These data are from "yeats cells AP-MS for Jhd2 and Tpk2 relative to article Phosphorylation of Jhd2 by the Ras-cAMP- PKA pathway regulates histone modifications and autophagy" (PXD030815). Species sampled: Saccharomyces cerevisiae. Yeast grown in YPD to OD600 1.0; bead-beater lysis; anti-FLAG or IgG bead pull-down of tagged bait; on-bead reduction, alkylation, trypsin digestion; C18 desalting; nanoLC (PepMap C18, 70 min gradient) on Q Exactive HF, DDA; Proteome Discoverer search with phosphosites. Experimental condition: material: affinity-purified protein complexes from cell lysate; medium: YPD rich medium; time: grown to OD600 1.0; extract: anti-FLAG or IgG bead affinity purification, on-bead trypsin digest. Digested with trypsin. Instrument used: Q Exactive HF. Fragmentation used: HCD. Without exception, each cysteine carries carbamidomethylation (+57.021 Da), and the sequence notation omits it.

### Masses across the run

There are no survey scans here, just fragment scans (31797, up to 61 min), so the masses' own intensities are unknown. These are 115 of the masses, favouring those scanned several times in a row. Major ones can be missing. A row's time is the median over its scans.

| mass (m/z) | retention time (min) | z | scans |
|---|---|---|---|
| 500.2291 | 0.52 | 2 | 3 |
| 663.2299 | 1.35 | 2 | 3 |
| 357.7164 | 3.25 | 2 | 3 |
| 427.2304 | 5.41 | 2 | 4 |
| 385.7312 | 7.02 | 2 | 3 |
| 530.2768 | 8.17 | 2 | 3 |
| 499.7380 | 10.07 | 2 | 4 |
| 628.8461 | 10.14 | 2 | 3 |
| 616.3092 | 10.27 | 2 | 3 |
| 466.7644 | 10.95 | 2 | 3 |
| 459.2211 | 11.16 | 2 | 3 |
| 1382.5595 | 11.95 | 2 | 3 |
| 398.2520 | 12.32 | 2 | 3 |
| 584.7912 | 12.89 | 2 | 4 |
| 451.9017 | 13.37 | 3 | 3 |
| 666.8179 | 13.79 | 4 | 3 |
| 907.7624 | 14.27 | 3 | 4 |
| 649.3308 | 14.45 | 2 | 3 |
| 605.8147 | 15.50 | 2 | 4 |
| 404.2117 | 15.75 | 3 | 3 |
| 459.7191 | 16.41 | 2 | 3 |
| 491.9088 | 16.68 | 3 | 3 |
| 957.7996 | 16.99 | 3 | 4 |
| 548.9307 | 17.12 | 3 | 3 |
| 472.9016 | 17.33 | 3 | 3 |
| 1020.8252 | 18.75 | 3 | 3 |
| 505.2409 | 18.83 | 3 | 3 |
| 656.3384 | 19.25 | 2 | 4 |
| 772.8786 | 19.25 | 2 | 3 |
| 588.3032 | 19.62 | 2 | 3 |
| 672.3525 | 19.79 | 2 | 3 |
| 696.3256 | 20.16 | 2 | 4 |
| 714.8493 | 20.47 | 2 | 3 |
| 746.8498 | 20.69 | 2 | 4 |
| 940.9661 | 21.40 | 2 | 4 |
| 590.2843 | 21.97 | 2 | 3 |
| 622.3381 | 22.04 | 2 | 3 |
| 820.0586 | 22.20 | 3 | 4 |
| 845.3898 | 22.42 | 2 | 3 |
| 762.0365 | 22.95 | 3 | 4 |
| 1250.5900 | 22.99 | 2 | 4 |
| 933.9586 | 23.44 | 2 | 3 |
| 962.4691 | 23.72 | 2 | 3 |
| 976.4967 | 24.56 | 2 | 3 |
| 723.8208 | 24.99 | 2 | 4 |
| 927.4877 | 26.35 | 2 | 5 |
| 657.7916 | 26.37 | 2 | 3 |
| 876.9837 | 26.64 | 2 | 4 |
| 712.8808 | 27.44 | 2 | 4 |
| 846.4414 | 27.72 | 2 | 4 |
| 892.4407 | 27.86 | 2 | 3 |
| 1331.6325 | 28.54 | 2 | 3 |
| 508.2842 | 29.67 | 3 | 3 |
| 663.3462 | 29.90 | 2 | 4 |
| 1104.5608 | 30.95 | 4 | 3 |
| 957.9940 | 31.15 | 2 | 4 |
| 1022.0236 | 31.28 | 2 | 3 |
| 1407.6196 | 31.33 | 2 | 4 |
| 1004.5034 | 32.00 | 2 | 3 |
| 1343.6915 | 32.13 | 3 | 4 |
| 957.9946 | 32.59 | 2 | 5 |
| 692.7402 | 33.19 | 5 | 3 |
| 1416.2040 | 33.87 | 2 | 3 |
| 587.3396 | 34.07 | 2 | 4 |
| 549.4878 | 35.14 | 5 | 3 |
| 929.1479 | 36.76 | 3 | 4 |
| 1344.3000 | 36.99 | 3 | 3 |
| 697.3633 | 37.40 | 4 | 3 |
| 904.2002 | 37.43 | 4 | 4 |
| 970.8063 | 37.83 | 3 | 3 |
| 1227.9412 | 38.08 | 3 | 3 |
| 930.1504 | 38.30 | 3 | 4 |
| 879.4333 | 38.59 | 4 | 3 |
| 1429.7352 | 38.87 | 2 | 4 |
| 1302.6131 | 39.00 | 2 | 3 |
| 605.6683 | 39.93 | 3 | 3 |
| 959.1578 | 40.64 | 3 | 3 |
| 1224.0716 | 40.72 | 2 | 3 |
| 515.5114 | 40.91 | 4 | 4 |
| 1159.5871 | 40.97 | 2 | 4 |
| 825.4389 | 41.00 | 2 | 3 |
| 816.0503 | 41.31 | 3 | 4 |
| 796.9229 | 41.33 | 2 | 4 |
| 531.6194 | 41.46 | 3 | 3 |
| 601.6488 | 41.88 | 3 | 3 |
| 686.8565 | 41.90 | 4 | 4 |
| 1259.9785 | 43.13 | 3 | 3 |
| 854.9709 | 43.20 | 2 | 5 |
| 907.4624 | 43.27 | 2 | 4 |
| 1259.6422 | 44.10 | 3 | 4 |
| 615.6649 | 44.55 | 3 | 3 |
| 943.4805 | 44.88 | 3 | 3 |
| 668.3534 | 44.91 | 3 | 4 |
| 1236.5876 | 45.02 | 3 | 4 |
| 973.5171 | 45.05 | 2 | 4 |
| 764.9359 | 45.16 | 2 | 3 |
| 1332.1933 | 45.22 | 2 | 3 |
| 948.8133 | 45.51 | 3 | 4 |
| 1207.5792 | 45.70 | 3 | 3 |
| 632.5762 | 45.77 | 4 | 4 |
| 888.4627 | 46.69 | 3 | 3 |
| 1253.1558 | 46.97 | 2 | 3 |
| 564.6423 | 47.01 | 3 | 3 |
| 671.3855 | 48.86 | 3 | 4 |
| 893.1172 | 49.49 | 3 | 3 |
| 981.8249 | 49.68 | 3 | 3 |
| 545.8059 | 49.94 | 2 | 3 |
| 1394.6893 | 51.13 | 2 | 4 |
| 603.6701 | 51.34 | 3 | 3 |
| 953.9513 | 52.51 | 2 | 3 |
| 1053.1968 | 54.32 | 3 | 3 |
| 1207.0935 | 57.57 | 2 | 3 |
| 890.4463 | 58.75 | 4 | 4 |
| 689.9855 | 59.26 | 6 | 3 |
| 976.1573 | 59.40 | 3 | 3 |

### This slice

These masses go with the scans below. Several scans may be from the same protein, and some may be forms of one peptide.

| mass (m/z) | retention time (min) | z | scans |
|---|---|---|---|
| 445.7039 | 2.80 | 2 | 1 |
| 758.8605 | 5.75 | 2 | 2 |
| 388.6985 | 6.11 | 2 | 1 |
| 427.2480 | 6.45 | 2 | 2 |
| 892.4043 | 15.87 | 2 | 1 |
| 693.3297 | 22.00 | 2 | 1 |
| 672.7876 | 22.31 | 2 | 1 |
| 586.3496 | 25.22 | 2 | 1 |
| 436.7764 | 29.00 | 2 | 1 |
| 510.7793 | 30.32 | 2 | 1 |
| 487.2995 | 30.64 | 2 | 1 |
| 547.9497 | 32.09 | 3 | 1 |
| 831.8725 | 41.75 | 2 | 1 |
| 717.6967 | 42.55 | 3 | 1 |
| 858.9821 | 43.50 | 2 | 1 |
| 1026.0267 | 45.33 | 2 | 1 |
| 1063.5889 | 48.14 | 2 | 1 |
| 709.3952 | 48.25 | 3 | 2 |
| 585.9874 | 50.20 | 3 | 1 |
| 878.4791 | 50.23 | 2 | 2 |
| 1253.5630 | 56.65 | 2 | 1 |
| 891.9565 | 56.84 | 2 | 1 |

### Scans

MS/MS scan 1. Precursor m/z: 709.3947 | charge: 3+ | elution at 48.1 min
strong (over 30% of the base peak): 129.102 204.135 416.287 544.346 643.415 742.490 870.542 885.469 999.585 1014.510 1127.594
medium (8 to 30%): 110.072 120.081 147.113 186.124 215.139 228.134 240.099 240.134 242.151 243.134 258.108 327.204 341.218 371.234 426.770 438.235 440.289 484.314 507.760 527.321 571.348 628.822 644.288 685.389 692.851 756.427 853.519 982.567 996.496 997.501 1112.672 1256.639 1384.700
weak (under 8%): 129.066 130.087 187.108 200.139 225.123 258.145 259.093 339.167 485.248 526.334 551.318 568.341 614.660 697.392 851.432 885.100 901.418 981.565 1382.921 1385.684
Possible identities:
1. KEILSNAEELEQVVQLVGK, 0.99
Protein: V-type proton ATPase catalytic subunit A (VMA1, P17255)
Annotation: y1-H2O+ 129.102 | y1-NH3+ 130.087 | y1+ 147.113 | y2-H2O+ 186.124 | y2-NH3+ 187.108 | QV-CO internal 200.139 | y2+ 204.135 | EI-CO internal 215.139 | EI-H2O internal 225.123 | QV internal 228.134 | EQ-H2O internal 240.099 | b2-H2O+ 240.134 | QL internal 242.151 | EI internal 243.134 | EQ internal 258.108 | b2+ 258.145 | EE internal 259.093 | QVV internal 327.204 | VQL internal 341.218 | b3+ 371.234 | y4+ 416.287 | VVQL internal 440.289 | b4+ 484.314 | b9++ 507.760 | y5-NH3+ 527.321 | y5+ 544.346 | b5+ 571.348 | b11++ 628.822 | y6+ 643.415 | b6+ 685.389 | b12++ 692.851 | y7+ 742.490 | b7+ 756.427 | y8-NH3+ 853.519 | y8+ 870.542 | b8+ 885.469 | y9-H2O+ 981.565 | y9-NH3+ 982.567 | b9-H2O+ 996.496 | b9-H2O+ 13C 997.501 | y9+ 999.585 | b9+ 1014.510 | y10+ 1112.672 | b10+ 1127.594 | b11+ 1256.639 | b12+ 1384.700

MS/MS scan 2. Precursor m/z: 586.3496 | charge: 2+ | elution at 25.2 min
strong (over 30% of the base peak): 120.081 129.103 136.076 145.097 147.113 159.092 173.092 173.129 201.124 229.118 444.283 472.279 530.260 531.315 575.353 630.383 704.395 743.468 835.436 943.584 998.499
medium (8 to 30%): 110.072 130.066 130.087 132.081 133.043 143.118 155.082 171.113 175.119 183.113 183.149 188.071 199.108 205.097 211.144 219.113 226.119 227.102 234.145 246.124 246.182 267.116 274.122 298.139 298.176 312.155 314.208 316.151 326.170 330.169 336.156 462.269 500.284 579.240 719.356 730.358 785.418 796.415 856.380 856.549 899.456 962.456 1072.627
Possible identities:
1. VESLLVSPISK, 0.99
Protein: Pre-mRNA-splicing factor ATP-dependent RNA helicase PRP43 (PRP43, P53131)
Annotation: y1-H2O+ 129.103 | y1-NH3+ 130.087 | y1+ 147.113 | a2+ 201.124 | b2+ 229.118 | y2+ 234.145 | b3-H2O+ 298.139 | SPI internal 298.176 | ESL-H2O internal 312.155 | SLL internal 314.208 | b3+ 316.151 | ESL internal 330.169 | y4+ 444.283 | y5+ 531.315 | y6+ 630.383 | y7+ 743.468 | y8+ 856.549 | y9+ 943.584 | y10+ 1072.627

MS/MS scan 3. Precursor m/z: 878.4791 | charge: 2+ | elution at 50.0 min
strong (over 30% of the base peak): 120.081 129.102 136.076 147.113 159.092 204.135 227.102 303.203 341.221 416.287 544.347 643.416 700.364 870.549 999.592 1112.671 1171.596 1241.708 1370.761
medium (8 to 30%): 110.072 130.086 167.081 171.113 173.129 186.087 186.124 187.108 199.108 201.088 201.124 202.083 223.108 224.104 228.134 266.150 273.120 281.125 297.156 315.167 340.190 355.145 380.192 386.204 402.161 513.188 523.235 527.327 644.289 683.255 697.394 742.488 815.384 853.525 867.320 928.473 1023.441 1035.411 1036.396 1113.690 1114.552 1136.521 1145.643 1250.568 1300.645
Against scan 1, this peptide measures about 370.22 Da lighter. Shared peaks include that scan's y2+, y4+, y5+, y6+, y7+, y8+, y9+ and y10+. Moved by the same mass: that scan's b5+ to 201.124 (b2+ here), b6+ to 315.167 (b3+ here), b7+ to 386.204 (b4+ here), b9+ to 644.289 (b6+ here).
Possible identities:
1. LSNAEELEQVVQLVGK, 0.99
Protein: V-type proton ATPase catalytic subunit A (VMA1, P17255)
Annotation: y1-H2O+ 129.102 | y1-NH3+ 130.086 | y1+ 147.113 | a2+ 173.129 | NA internal 186.087 | y2-H2O+ 186.124 | y2-NH3+ 187.108 | AE internal 201.088 | b2+ 201.124 | SN internal 202.083 | y2+ 204.135 | QV internal 228.134 | SNA internal 273.120 | b3-H2O+ 297.156 | y3+ 303.203 | b3+ 315.167 | VQL internal 341.221 | b4+ 386.204 | SNAE internal 402.161 | y4+ 416.287 | y5+ 544.347 | y6+ 643.416 | b6+ 644.289 | y7+ 742.488 | y8+ 870.549 | y9+ 999.592 | y10+ 1112.671 | y11+ 1241.708 | y12+ 1370.761

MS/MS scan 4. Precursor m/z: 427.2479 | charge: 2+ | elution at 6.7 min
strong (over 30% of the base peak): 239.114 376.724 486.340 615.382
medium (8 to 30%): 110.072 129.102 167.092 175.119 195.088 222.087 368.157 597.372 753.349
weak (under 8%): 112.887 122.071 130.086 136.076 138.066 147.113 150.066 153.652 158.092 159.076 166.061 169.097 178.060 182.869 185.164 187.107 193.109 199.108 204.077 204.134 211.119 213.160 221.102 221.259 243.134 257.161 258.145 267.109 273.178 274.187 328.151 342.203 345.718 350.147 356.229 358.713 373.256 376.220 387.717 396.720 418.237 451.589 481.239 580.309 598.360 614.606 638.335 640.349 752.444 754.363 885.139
Possible identities:
1. THELVVR, 0.99
Protein: V-type proton ATPase catalytic subunit A (VMA1, P17255)
Annotation: H immonium 110.072 | y1-NH3+ 158.092 | y1+ 175.119 | LV-CO internal 185.164 | a2+ 211.119 | LV internal 213.160 | b2-H2O+ 221.102 | b2+ 239.114 | EL internal 243.134 | y2-NH3+ 257.161 | HE internal 267.109 | y2+ 274.187 | ELV internal 342.203 | b3-H2O+ 350.147 | y3-NH3+ 356.229 | b3+ 368.157 | y3+ 373.256 | y6++ 376.724 | b4+ 481.239 | y4+ 486.340 | b5+ 580.309 | y5-H2O+ 597.372 | y5-NH3+ 598.360 | y5+ 615.382 | y6+ 752.444

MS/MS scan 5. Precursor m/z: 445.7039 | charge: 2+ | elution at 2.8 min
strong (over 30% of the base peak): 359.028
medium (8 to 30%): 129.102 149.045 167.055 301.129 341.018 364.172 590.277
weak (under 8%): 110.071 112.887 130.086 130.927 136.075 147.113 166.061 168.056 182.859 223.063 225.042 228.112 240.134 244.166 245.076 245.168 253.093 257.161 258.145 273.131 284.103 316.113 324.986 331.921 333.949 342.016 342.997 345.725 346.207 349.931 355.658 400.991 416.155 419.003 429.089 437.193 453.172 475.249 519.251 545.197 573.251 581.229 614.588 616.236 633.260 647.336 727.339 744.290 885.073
Possible identities:
1. YHDEAQK, 0.99
Protein: V-type proton ATPase catalytic subunit A (VMA1, P17255)
Annotation: H immonium 110.071 | y1-H2O+ 129.102 | y1-NH3+ 130.086 | Y immonium 136.075 | y1+ 147.113 | y2-H2O+ 257.161 | y2-NH3+ 258.145 | a2+ 273.131 | b2+ 301.129 | DEA internal 316.113 | y3+ 346.207 | y6-NH3++ 355.658 | y6++ 364.172 | b3+ 416.155 | p-NH3++ 437.193 | HDEA internal 453.172 | y4+ 475.249 | b4+ 545.197 | y5-NH3+ 573.251 | y5+ 590.277 | b5+ 616.236 | y6+ 727.339 | b6+ 744.290

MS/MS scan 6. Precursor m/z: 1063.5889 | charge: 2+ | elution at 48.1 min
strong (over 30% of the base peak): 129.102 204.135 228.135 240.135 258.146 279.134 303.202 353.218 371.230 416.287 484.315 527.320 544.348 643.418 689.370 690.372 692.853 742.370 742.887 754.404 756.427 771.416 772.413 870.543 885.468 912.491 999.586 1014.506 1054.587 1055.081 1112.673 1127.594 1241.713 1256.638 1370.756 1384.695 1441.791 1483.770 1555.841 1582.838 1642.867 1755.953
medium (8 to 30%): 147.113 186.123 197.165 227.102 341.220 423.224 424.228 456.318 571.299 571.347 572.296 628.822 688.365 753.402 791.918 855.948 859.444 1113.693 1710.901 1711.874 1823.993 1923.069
The same neutral mass as scan 1, at another charge and at about the same time. Shared peaks include scan 1's y1+, y2+, y4+, y5+, y6+, y8+, y9+ and y10+.
Possible identities:
1. KEILSNAEELEQVVQLVGK, 0.99
Protein: V-type proton ATPase catalytic subunit A (VMA1, P17255)
Annotation: y1-H2O+ 129.102 | y1+ 147.113 | y2-H2O+ 186.123 | y2+ 204.135 | QV internal 228.135 | b2-H2O+ 240.135 | b2+ 258.146 | y3+ 303.202 | VQL internal 341.220 | b3-H2O+ 353.218 | b3+ 371.230 | y4+ 416.287 | a4+ 456.318 | b4+ 484.315 | y5-NH3+ 527.320 | y5+ 544.348 | b5+ 571.347 | b11++ 628.822 | y6+ 643.418 | b12++ 692.853 | b7+ 756.427 | b14++ 791.918 | b15++ 855.948 | y8+ 870.543 | b8+ 885.468 | b16++ 912.491 | y9+ 999.586 | b9+ 1014.506 | p-H2O++ 1054.587 | p-NH3++ 1055.081 | y10+ 1112.673 | b10+ 1127.594 | y11+ 1241.713 | b11+ 1256.638 | y12+ 1370.756 | b12+ 1384.695 | y13+ 1441.791 | b13+ 1483.770 | y14+ 1555.841 | b14+ 1582.838 | y15+ 1642.867 | b15+ 1710.901 | y16+ 1755.953 | b16+ 1823.993 | b17+ 1923.069

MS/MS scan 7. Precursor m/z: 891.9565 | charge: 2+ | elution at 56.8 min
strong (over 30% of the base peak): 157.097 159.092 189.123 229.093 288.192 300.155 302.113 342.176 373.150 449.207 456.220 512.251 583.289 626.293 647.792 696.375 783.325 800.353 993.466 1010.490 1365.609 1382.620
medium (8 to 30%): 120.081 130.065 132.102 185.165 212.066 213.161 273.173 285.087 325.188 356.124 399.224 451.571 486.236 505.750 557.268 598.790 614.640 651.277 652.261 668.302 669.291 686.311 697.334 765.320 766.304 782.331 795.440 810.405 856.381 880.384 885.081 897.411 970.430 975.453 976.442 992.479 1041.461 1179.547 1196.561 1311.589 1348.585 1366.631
Possible identities:
1. NNLNTENPLWDAIVGL, 0.99
Protein: V-type proton ATPase catalytic subunit A (VMA1, P17255)
Annotation: y1+ 132.102 | VG internal 157.097 | W immonium 159.092 | IV-CO internal 185.165 | y2+ 189.123 | b2-NH3+ 212.066 | IV internal 213.161 | b2+ 229.093 | y3+ 288.192 | DAI internal 300.155 | WD internal 302.113 | NPL internal 325.188 | b3+ 342.176 | WDA internal 373.150 | DAIV internal 399.224 | b4+ 456.220 | LWDA internal 486.236 | PLWD internal 512.251 | b5+ 557.268 | PLWDA internal 583.289 | b6-H2O+ 668.302 | b6+ 686.311 | PLWDAI internal 696.375 | b7-NH3+ 783.325 | b7+ 800.353 | b8-NH3+ 880.384 | b8+ 897.411 | b9-H2O+ 992.479 | b9-NH3+ 993.466 | b9+ 1010.490 | b10-NH3+ 1179.547 | b10+ 1196.561 | b11+ 1311.589 | b12-NH3+ 1365.609

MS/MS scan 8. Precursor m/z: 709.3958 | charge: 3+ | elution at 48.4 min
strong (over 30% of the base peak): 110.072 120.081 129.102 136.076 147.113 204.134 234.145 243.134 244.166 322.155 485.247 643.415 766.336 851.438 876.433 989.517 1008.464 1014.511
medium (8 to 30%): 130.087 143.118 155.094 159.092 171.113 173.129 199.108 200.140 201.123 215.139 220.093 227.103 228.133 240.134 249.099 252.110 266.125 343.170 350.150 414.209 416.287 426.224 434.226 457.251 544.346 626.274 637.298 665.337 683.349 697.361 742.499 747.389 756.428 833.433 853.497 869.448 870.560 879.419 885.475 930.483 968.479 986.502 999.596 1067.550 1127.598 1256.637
The same neutral mass as scan 6, at another charge and at about the same time. The peaks in common include scan 6's b9+, b10+, b11+, y1+, y2+, y4+, y5+ and y6+.
Possible identities:
1. KEILSNAEELEQVVQLVGK, 0.99
Protein: V-type proton ATPase catalytic subunit A (VMA1, P17255)
Annotation: y1-H2O+ 129.102 | y1-NH3+ 130.087 | y1+ 147.113 | y2+ 204.134 | b4-NH3++ 234.145 | b2-H2O+ 240.134 | y4+ 416.287 | y5+ 544.346 | y6+ 643.415 | b7+ 756.428 | b8+ 885.475 | b9+ 1014.511 | b10+ 1127.598 | b11+ 1256.637

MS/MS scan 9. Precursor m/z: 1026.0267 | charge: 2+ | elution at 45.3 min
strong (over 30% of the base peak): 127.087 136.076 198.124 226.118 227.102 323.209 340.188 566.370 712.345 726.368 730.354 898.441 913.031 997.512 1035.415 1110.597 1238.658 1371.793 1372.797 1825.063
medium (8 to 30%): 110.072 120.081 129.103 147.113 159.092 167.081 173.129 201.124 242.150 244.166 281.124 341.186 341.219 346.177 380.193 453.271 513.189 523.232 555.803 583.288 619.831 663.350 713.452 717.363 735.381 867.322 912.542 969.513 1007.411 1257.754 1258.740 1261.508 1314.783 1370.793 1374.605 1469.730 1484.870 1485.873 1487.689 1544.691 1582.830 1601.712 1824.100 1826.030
Possible identities: unassigned

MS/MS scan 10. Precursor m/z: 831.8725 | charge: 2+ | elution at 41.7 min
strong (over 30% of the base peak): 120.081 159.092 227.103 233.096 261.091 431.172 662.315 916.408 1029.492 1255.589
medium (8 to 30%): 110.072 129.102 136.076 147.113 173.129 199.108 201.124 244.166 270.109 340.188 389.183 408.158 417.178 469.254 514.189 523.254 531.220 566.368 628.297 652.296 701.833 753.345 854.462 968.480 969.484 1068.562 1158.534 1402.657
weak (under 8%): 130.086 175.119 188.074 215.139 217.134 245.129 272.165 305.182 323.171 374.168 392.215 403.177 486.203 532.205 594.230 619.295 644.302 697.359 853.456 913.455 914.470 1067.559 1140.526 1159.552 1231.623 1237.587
Possible identities:
1. MEFPELYTEMSGTK, 0.99
Protein: V-type proton ATPase catalytic subunit A (VMA1, P17255)
Annotation: F immonium 120.081 | y1-H2O+ 129.102 | y1-NH3+ 130.086 | Y immonium 136.076 | y1+ 147.113 | PE-CO internal 199.108 | FP-CO internal 217.134 | PE internal 227.103 | a2+ 233.096 | FP internal 245.129 | b2+ 261.091 | y3+ 305.182 | PEL internal 340.188 | EFP internal 374.168 | y4+ 392.215 | b3+ 408.158 | y5+ 523.254 | y11-H2O++ 619.295 | y11++ 628.297 | y6+ 652.296 | y12++ 701.833 | y7+ 753.345 | y8+ 916.408 | y9+ 1029.492 | y10-H2O+ 1140.526 | y10+ 1158.534 | y11-H2O+ 1237.587 | y11+ 1255.589 | y12+ 1402.657

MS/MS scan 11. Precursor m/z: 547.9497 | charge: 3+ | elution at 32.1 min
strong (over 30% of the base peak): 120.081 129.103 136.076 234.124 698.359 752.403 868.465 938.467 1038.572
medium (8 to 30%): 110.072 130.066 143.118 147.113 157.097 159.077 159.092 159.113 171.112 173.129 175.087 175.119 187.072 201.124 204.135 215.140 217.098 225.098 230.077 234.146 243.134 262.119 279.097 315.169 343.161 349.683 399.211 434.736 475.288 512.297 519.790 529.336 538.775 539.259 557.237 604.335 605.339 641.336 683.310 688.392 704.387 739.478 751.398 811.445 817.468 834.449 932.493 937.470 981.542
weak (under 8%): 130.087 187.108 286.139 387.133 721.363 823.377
Possible identities:
1. NFNDIGLGIGEISHR, 0.99
Protein: Phosphoserine aminotransferase (SER1, P33330)
Annotation: H immonium 110.072 | F immonium 120.081 | IG-CO internal 143.118 | GE-CO internal 159.077 | IG internal 171.112 | IS-CO internal 173.129 | y1+ 175.119 | GE internal 187.072 | IS internal 201.124 | EI-CO internal 215.140 | SH internal 225.098 | ND internal 230.077 | a2+ 234.124 | EI internal 243.134 | b2+ 262.119 | DIG internal 286.139 | NDI internal 343.161 | y6++ 349.683 | y3+ 399.211 | y8++ 434.736 | y4+ 512.297 | y10++ 519.790 | y5+ 641.336 | y6+ 698.359 | y7+ 811.445 | y8+ 868.465 | y9+ 981.542 | y10+ 1038.572

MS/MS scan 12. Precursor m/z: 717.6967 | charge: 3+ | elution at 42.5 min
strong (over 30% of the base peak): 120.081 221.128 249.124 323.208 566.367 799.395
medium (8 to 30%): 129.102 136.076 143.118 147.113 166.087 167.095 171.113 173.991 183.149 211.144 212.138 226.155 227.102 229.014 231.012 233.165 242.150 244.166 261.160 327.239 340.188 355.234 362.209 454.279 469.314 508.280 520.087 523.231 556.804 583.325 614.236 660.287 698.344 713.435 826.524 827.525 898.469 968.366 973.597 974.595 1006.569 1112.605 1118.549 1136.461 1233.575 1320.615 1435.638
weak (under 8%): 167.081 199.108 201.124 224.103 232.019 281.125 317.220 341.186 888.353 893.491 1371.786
Possible identities:
1. TFLAGLIDSDGYVTDEHGIK, 0.90
Protein: V-type proton ATPase catalytic subunit A (VMA1, P17255)
Annotation: F immonium 120.081 | y1-H2O+ 129.102 | Y immonium 136.076 | y1+ 147.113 | a2+ 221.128 | LAG internal 242.150 | b2+ 249.124 | y3+ 317.220 | LAGL internal 355.234 | b3+ 362.209 | y4+ 454.279 | y5+ 583.325 | y6+ 698.344 | y7+ 799.395 | y8+ 898.469 | y10+ 1118.549 | y11+ 1233.575 | y12+ 1320.615 | y13+ 1435.638

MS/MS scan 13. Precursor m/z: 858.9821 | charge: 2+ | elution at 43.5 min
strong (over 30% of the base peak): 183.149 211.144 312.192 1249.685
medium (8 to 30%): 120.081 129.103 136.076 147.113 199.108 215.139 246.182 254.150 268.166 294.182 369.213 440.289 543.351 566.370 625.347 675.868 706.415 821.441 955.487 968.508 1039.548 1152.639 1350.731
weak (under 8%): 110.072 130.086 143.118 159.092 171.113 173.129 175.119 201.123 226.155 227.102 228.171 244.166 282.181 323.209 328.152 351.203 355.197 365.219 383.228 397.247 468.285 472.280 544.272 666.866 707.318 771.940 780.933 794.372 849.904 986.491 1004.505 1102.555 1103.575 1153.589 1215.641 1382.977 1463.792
Possible identities:
1. GVPITPIAFDYPTVVK, 0.99
Protein: Phosphoserine aminotransferase (SER1, P33330)
Annotation: F immonium 120.081 | a2+ 129.103 | y1-NH3+ 130.086 | Y immonium 136.076 | y1+ 147.113 | TP-CO internal 171.113 | TV-CO internal 173.129 | PI-CO internal 183.149 | TP internal 199.108 | TV internal 201.123 | PI internal 211.144 | IT internal 215.139 | a3+ 226.155 | y2-H2O+ 228.171 | y2+ 246.182 | b3+ 254.150 | PIA internal 282.181 | PIT-H2O internal 294.182 | PIT internal 312.192 | TPIA internal 383.228 | PTVV internal 397.247 | a5+ 440.289 | b5+ 468.285 | y5+ 543.351 | y11++ 625.347 | y12-H2O++ 666.866 | y12++ 675.868 | y6+ 706.415 | y14-H2O++ 771.940 | y14++ 780.933 | y7+ 821.441 | y8+ 968.508 | y9+ 1039.548 | y10+ 1152.639 | y11+ 1249.685 | y12+ 1350.731

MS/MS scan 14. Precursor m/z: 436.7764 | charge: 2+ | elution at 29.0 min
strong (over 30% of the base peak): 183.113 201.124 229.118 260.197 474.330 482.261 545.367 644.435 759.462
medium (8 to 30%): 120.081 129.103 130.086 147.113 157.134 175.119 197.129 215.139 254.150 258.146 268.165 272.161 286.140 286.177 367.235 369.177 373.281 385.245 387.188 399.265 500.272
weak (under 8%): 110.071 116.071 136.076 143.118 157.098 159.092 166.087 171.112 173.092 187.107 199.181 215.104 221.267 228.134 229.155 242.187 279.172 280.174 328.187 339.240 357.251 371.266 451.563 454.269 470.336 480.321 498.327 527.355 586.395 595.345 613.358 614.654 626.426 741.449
Possible identities:
1. LDVATLIK, 0.99
Protein: V-type proton ATPase catalytic subunit A (VMA1, P17255)
Annotation: y1-H2O+ 129.103 | y1-NH3+ 130.086 | VA-CO internal 143.118 | y1+ 147.113 | VA internal 171.112 | AT internal 173.092 | DV-CO internal 187.107 | TL-H2O internal 197.129 | a2+ 201.124 | DV internal 215.104 | TL internal 215.139 | b2+ 229.118 | y4-NH3++ 229.155 | y2-H2O+ 242.187 | VAT-H2O internal 254.150 | y2+ 260.197 | ATL-H2O internal 268.165 | VAT internal 272.161 | DVA internal 286.140 | ATL internal 286.177 | b3+ 328.187 | y3+ 373.281 | VATL internal 385.245 | DVAT internal 387.188 | y4+ 474.330 | b5-H2O+ 482.261 | b5+ 500.272 | y5-H2O+ 527.355 | y5+ 545.367 | b6-H2O+ 595.345 | b6+ 613.358 | y6-H2O+ 626.426 | y6+ 644.435 | y7-H2O+ 741.449 | y7+ 759.462

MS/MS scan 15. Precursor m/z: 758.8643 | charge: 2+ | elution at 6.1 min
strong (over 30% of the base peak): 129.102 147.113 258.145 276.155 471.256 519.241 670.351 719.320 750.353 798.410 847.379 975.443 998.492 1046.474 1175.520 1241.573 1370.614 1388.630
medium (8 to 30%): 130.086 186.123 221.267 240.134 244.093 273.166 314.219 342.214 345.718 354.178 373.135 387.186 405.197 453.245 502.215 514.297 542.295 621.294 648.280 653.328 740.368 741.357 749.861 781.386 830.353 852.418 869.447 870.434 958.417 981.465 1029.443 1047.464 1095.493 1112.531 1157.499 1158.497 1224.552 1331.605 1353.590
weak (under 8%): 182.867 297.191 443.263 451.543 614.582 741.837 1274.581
Possible identities:
1. KGGVEAQQAENEEK, 0.99
Protein: Phosphoserine aminotransferase (SER1, P33330)
Annotation: y1-H2O+ 129.102 | y1-NH3+ 130.086 | y1+ 147.113 | b2+ 186.123 | EN internal 244.093 | y2-H2O+ 258.145 | y2+ 276.155 | a4+ 314.219 | b4+ 342.214 | ENE internal 373.135 | y3-H2O+ 387.186 | y3+ 405.197 | a5+ 443.263 | b5-H2O+ 453.245 | b5+ 471.256 | y4-NH3+ 502.215 | a6+ 514.297 | y4+ 519.241 | b6+ 542.295 | b12++ 621.294 | y5+ 648.280 | b7-NH3+ 653.328 | b7+ 670.351 | y6+ 719.320 | p-H2O++ 749.861 | p-NH3++ 750.353 | b8-NH3+ 781.386 | b8+ 798.410 | y7-NH3+ 830.353 | y7+ 847.379 | b9-NH3+ 852.418 | b9+ 869.447 | y8-NH3+ 958.417 | y8+ 975.443 | b10-NH3+ 981.465 | b10+ 998.492 | y9-NH3+ 1029.443 | y9+ 1046.474 | b11+ 1112.531 | y10-H2O+ 1157.499 | y10-NH3+ 1158.497 | y10+ 1175.520 | b12-NH3+ 1224.552 | b12+ 1241.573 | y11+ 1274.581 | y12+ 1331.605 | b13-NH3+ 1353.590 | b13+ 1370.614 | y13+ 1388.630

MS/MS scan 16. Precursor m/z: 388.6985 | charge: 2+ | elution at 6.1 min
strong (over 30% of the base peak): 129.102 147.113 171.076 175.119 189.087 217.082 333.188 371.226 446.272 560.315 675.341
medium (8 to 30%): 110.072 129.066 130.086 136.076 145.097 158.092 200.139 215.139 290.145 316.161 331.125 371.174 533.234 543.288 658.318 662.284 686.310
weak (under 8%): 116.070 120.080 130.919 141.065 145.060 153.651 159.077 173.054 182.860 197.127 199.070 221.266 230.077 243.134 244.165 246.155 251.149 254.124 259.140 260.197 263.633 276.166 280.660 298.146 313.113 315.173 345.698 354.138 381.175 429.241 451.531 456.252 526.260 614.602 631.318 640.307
Possible identities:
1. TDNIGTR, 0.99
Protein: V-type proton ATPase catalytic subunit A (VMA1, P17255)
Annotation: GT-H2O internal 141.065 | y1-NH3+ 158.092 | GT internal 159.077 | y1+ 175.119 | a2+ 189.087 | b2-H2O+ 199.070 | b2+ 217.082 | DN internal 230.077 | y2-NH3+ 259.140 | y2+ 276.166 | y5++ 280.660 | b3-H2O+ 313.113 | y3-NH3+ 316.161 | b3+ 331.125 | y3+ 333.188 | y4-NH3+ 429.241 | y4+ 446.272 | y5-NH3+ 543.288 | y5+ 560.315 | y6-NH3+ 658.318 | y6+ 675.341

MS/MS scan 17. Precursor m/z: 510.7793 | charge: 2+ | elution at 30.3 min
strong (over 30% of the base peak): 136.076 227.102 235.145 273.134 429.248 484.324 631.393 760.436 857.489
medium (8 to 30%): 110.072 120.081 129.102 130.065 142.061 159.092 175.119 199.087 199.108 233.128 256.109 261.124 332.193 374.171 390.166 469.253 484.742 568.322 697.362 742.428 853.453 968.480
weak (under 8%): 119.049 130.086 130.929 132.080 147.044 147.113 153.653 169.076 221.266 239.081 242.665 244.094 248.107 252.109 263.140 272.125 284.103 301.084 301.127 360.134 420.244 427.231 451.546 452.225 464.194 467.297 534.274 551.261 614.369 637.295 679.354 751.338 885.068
Possible identities:
1. YPEFPVLR, 0.99
Protein: V-type proton ATPase catalytic subunit A (VMA1, P17255)
Annotation: F immonium 120.081 | Y immonium 136.076 | y1+ 175.119 | PE-CO internal 199.108 | PE internal 227.102 | a2+ 233.128 | y4++ 242.665 | b2+ 261.124 | PEF internal 374.171 | b3+ 390.166 | y7-H2O++ 420.244 | y7++ 429.248 | y4-NH3+ 467.297 | y4+ 484.324 | y5-NH3+ 614.369 | y5+ 631.393 | y6-H2O+ 742.428 | y6+ 760.436 | y7+ 857.489

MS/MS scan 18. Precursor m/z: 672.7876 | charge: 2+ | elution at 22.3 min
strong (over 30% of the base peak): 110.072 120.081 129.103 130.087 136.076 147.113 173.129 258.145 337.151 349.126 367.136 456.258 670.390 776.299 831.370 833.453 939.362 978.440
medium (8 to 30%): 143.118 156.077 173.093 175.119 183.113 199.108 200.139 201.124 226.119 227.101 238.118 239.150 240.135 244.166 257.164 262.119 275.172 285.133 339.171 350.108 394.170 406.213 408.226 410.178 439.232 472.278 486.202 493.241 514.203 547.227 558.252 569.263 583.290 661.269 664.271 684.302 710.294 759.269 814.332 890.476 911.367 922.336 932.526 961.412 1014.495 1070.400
Possible identities:
1. NDHFFDYMQK, 0.99
Protein: V-type proton ATPase catalytic subunit A (VMA1, P17255)
Annotation: H immonium 110.072 | F immonium 120.081 | y1-H2O+ 129.103 | y1-NH3+ 130.087 | Y immonium 136.076 | y1+ 147.113 | y2-NH3+ 258.145 | y2+ 275.172 | HF internal 285.133 | b3-H2O+ 349.126 | b3-NH3+ 350.108 | b3+ 367.136 | y3+ 406.213 | b4+ 514.203 | DHFF internal 547.227 | y8++ 558.252 | b5+ 661.269 | p-NH3++ 664.271 | y5+ 684.302 | b6-NH3+ 759.269 | b6+ 776.299 | y6+ 831.370 | a7+ 911.367 | b7-NH3+ 922.336 | b7+ 939.362 | y7-NH3+ 961.412 | y7+ 978.440 | b8+ 1070.400

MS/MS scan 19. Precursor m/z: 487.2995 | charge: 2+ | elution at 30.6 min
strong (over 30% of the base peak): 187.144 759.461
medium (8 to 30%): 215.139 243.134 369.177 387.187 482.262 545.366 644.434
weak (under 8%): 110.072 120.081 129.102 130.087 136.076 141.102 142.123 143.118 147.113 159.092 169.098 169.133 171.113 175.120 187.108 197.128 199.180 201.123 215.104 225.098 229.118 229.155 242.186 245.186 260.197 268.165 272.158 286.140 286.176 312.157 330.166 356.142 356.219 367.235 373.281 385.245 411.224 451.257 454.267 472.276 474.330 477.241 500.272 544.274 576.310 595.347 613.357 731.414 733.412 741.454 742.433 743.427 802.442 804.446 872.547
Relative to scan 14, this peptide measures about 101.05 Da heavier. Shared peaks include that scan's y1+, y2+, y3+, y4+, y5+, y6+ and y7+. Shifted by that mass: that scan's b2+ to 330.166 (b3+ here).
Possible identities:
1. TLDVATLIK, 0.99
Protein: V-type proton ATPase catalytic subunit A (VMA1, P17255)
Annotation: y1-H2O+ 129.102 | y1-NH3+ 130.087 | VA-CO internal 143.118 | y1+ 147.113 | VA internal 171.113 | DV-CO internal 187.108 | a2+ 187.144 | b2-H2O+ 197.128 | LD-CO internal 201.123 | DV internal 215.104 | b2+ 215.139 | LD internal 229.118 | y4-NH3++ 229.155 | y2-H2O+ 242.186 | y2+ 260.197 | ATL-H2O internal 268.165 | VAT internal 272.158 | DVA internal 286.140 | ATL internal 286.176 | b3-H2O+ 312.157 | b3+ 330.166 | y3+ 373.281 | VATL internal 385.245 | DVAT internal 387.187 | b4-H2O+ 411.224 | a5+ 472.276 | y4+ 474.330 | b5-H2O+ 482.262 | b5+ 500.272 | y5+ 545.366 | y6+ 644.434 | y7-H2O+ 741.454 | y7-NH3+ 742.433 | y7+ 759.461 | y8+ 872.547

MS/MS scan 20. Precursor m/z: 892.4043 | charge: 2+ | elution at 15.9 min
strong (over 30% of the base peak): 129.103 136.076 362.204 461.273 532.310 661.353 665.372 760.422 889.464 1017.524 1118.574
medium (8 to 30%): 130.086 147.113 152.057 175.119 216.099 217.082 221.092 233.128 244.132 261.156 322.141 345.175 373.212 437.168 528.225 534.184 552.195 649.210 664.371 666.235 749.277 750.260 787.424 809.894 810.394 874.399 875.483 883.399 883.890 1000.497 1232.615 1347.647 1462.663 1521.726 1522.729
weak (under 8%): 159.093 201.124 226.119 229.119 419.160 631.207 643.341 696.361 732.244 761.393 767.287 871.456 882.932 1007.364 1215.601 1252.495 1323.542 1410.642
Possible identities:
1. YGTDDNTQEVEAVTNK, 0.98
Protein: Translation machinery-associated protein 22 (TMA22, P47089)
Annotation: y1-H2O+ 129.103 | y1-NH3+ 130.086 | Y immonium 136.076 | y1+ 147.113 | VT internal 201.124 | NT internal 216.099 | TD internal 217.082 | b2+ 221.092 | EV internal 229.119 | y2-NH3+ 244.132 | y2+ 261.156 | b3+ 322.141 | y3-NH3+ 345.175 | y3+ 362.204 | b4-H2O+ 419.160 | b4+ 437.168 | y4+ 461.273 | y5+ 532.310 | b5-H2O+ 534.184 | b5+ 552.195 | y6-H2O+ 643.341 | b6-NH3+ 649.210 | y6+ 661.353 | b6+ 666.235 | b7-H2O+ 749.277 | b7-NH3+ 750.260 | y7+ 760.422 | b7+ 767.287 | y8-H2O+ 871.456 | p-H2O++ 883.399 | p-NH3++ 883.890 | y8+ 889.464 | y9-NH3+ 1000.497 | b9-NH3+ 1007.364 | y9+ 1017.524 | y10+ 1118.574 | y11+ 1232.615 | b11+ 1252.495 | b12+ 1323.542 | y12+ 1347.647 | y13+ 1462.663

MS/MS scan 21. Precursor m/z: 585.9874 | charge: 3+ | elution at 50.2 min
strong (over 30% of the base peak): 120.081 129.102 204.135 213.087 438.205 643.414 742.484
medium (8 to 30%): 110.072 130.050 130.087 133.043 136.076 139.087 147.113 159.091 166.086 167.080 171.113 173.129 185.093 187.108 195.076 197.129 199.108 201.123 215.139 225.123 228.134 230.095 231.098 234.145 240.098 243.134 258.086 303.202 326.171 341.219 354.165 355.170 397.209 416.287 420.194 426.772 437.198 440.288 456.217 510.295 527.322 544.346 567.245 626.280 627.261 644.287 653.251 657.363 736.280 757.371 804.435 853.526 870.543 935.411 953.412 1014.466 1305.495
Same neutral mass as scan 3, in a different charge state and at about the same time. Recurring here: that scan's y1+, y2+, y3+, y4+, y5+, y6+, y7+ and y8+.
Possible identities:
1. LSNAEELEQVVQLVGK, 0.99
Protein: V-type proton ATPase catalytic subunit A (VMA1, P17255)
Annotation: y1-H2O+ 129.102 | y1-NH3+ 130.087 | y1+ 147.113 | a2+ 173.129 | y2-NH3+ 187.108 | b2+ 201.123 | y2+ 204.135 | y3+ 303.202 | VQL internal 341.219 | y4+ 416.287 | VVQL internal 440.288 | y5-NH3+ 527.322 | y5+ 544.346 | b6-H2O+ 626.280 | b6-NH3+ 627.261 | y6+ 643.414 | b6+ 644.287 | y7+ 742.484 | b7+ 757.371 | y8+ 870.543 | b9+ 1014.466

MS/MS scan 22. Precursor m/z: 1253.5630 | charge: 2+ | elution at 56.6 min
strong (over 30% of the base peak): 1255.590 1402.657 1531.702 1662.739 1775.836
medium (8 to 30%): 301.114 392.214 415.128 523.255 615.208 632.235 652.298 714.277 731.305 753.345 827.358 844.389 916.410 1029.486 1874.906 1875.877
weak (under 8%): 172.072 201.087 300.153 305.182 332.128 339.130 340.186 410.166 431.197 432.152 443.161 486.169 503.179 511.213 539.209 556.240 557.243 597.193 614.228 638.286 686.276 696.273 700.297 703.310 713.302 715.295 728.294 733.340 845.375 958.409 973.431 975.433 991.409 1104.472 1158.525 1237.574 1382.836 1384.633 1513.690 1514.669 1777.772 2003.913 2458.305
Compared with scan 10, this peptide measures about 843.38 Da heavier. The peaks in common include that scan's y5+, y6+, y7+, y8+, y9+, y10+, y11+ and y12+. Shifted by that mass: that scan's b2+ to 1104.472 (b10+ here).
Possible identities:
1. GNEMAEVLMEFPELYTEMSGTK, 0.99
Protein: V-type proton ATPase catalytic subunit A (VMA1, P17255)
Annotation: b2+ 172.072 | AE internal 201.087 | AEV internal 300.153 | b3+ 301.114 | y3+ 305.182 | EMA internal 332.128 | PEL internal 340.186 | y4+ 392.214 | b4-NH3+ 415.128 | MAEV internal 431.197 | b4+ 432.152 | b5-NH3+ 486.169 | y5+ 523.255 | b6-H2O+ 614.228 | b6-NH3+ 615.208 | b6+ 632.235 | y6+ 652.298 | a7+ 703.310 | b7-NH3+ 714.277 | b7+ 731.305 | PELYTE internal 733.340 | y7+ 753.345 | b8-NH3+ 827.358 | b8+ 844.389 | y8+ 916.410 | b9-NH3+ 958.409 | b9+ 975.433 | y9+ 1029.486 | b10+ 1104.472 | y10+ 1158.525 | y11-H2O+ 1237.574 | y11+ 1255.590 | y12+ 1402.657 | y13-H2O+ 1513.690 | y13-NH3+ 1514.669 | y13+ 1531.702 | y14+ 1662.739 | y15+ 1775.836 | y16+ 1874.906

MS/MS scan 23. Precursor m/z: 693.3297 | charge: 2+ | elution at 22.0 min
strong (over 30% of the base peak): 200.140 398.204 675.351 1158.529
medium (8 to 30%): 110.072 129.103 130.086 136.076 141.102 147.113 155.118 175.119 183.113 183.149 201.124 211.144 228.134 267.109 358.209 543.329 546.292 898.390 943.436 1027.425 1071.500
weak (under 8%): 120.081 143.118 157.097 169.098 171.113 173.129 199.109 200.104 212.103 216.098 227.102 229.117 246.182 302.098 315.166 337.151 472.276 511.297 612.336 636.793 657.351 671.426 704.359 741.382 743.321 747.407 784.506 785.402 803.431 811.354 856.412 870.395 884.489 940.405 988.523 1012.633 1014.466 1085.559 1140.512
Possible identities:
1. NISGASDETLHEL, 0.99
Protein: Phosphoserine aminotransferase (SER1, P33330)
Annotation: H immonium 110.072 | a2+ 200.140 | SGA internal 216.098 | b2+ 228.134 | b3+ 315.166 | y3+ 398.204 | y5+ 612.336 | y6+ 741.382 | y7+ 856.412 | y8+ 943.436 | y9+ 1014.466 | y10+ 1071.500 | y11-H2O+ 1140.512 | y11+ 1158.529

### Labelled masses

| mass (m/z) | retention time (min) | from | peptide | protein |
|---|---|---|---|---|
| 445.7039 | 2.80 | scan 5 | YHDEAQK | VMA1 |
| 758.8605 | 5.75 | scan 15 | KGGVEAQQAENEEK | SER1 |
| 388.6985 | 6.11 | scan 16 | TDNIGTR | VMA1 |
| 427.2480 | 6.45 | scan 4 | THELVVR | VMA1 |
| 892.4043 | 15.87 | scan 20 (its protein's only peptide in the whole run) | YGTDDNTQEVEAVTNK | TMA22 (rests on one peptide) |
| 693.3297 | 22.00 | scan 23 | NISGASDETLHEL | SER1 |
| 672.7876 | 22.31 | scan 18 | NDHFFDYMQK | VMA1 |
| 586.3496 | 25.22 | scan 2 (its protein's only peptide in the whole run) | VESLLVSPISK | PRP43 (rests on one peptide) |
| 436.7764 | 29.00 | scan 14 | LDVATLIK | VMA1 |
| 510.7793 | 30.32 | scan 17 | YPEFPVLR | VMA1 |
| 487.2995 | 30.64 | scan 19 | TLDVATLIK | VMA1 |
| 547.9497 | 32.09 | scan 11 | NFNDIGLGIGEISHR | SER1 |
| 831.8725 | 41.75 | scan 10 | MEFPELYTEMSGTK | VMA1 |
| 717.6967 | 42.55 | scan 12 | TFLAGLIDSDGYVTDEHGIK | VMA1 |
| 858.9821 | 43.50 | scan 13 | GVPITPIAFDYPTVVK | SER1 |
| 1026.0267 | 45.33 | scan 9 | no label | - |
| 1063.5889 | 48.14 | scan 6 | KEILSNAEELEQVVQLVGK | VMA1 |
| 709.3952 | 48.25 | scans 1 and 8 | KEILSNAEELEQVVQLVGK | VMA1 |
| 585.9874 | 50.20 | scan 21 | LSNAEELEQVVQLVGK | VMA1 |
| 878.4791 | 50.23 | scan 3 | LSNAEELEQVVQLVGK | VMA1 |
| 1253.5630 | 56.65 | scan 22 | GNEMAEVLMEFPELYTEMSGTK | VMA1 |
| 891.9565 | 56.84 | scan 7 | NNLNTENPLWDAIVGL | VMA1 |

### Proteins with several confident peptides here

- Scans 1, 3, 4, 5, 6, 7, 8, 10, 12, 14, 16, 17, 18, 19, 21 and 22: 13 peptides of V-type proton ATPase catalytic subunit A (VMA1, P17255). These scans cover residues 361-367, 469-478, 561-576, 592-598, 600-619, 742-763, 930-937, 941-959, 969-977 and 1008-1014 of its 1071 residues.
- Scans 11, 13, 15 and 23: 4 peptides of Phosphoserine aminotransferase (SER1, P33330). These scans cover residues 32-46, 237-265 and 291-304 of its 395 residues.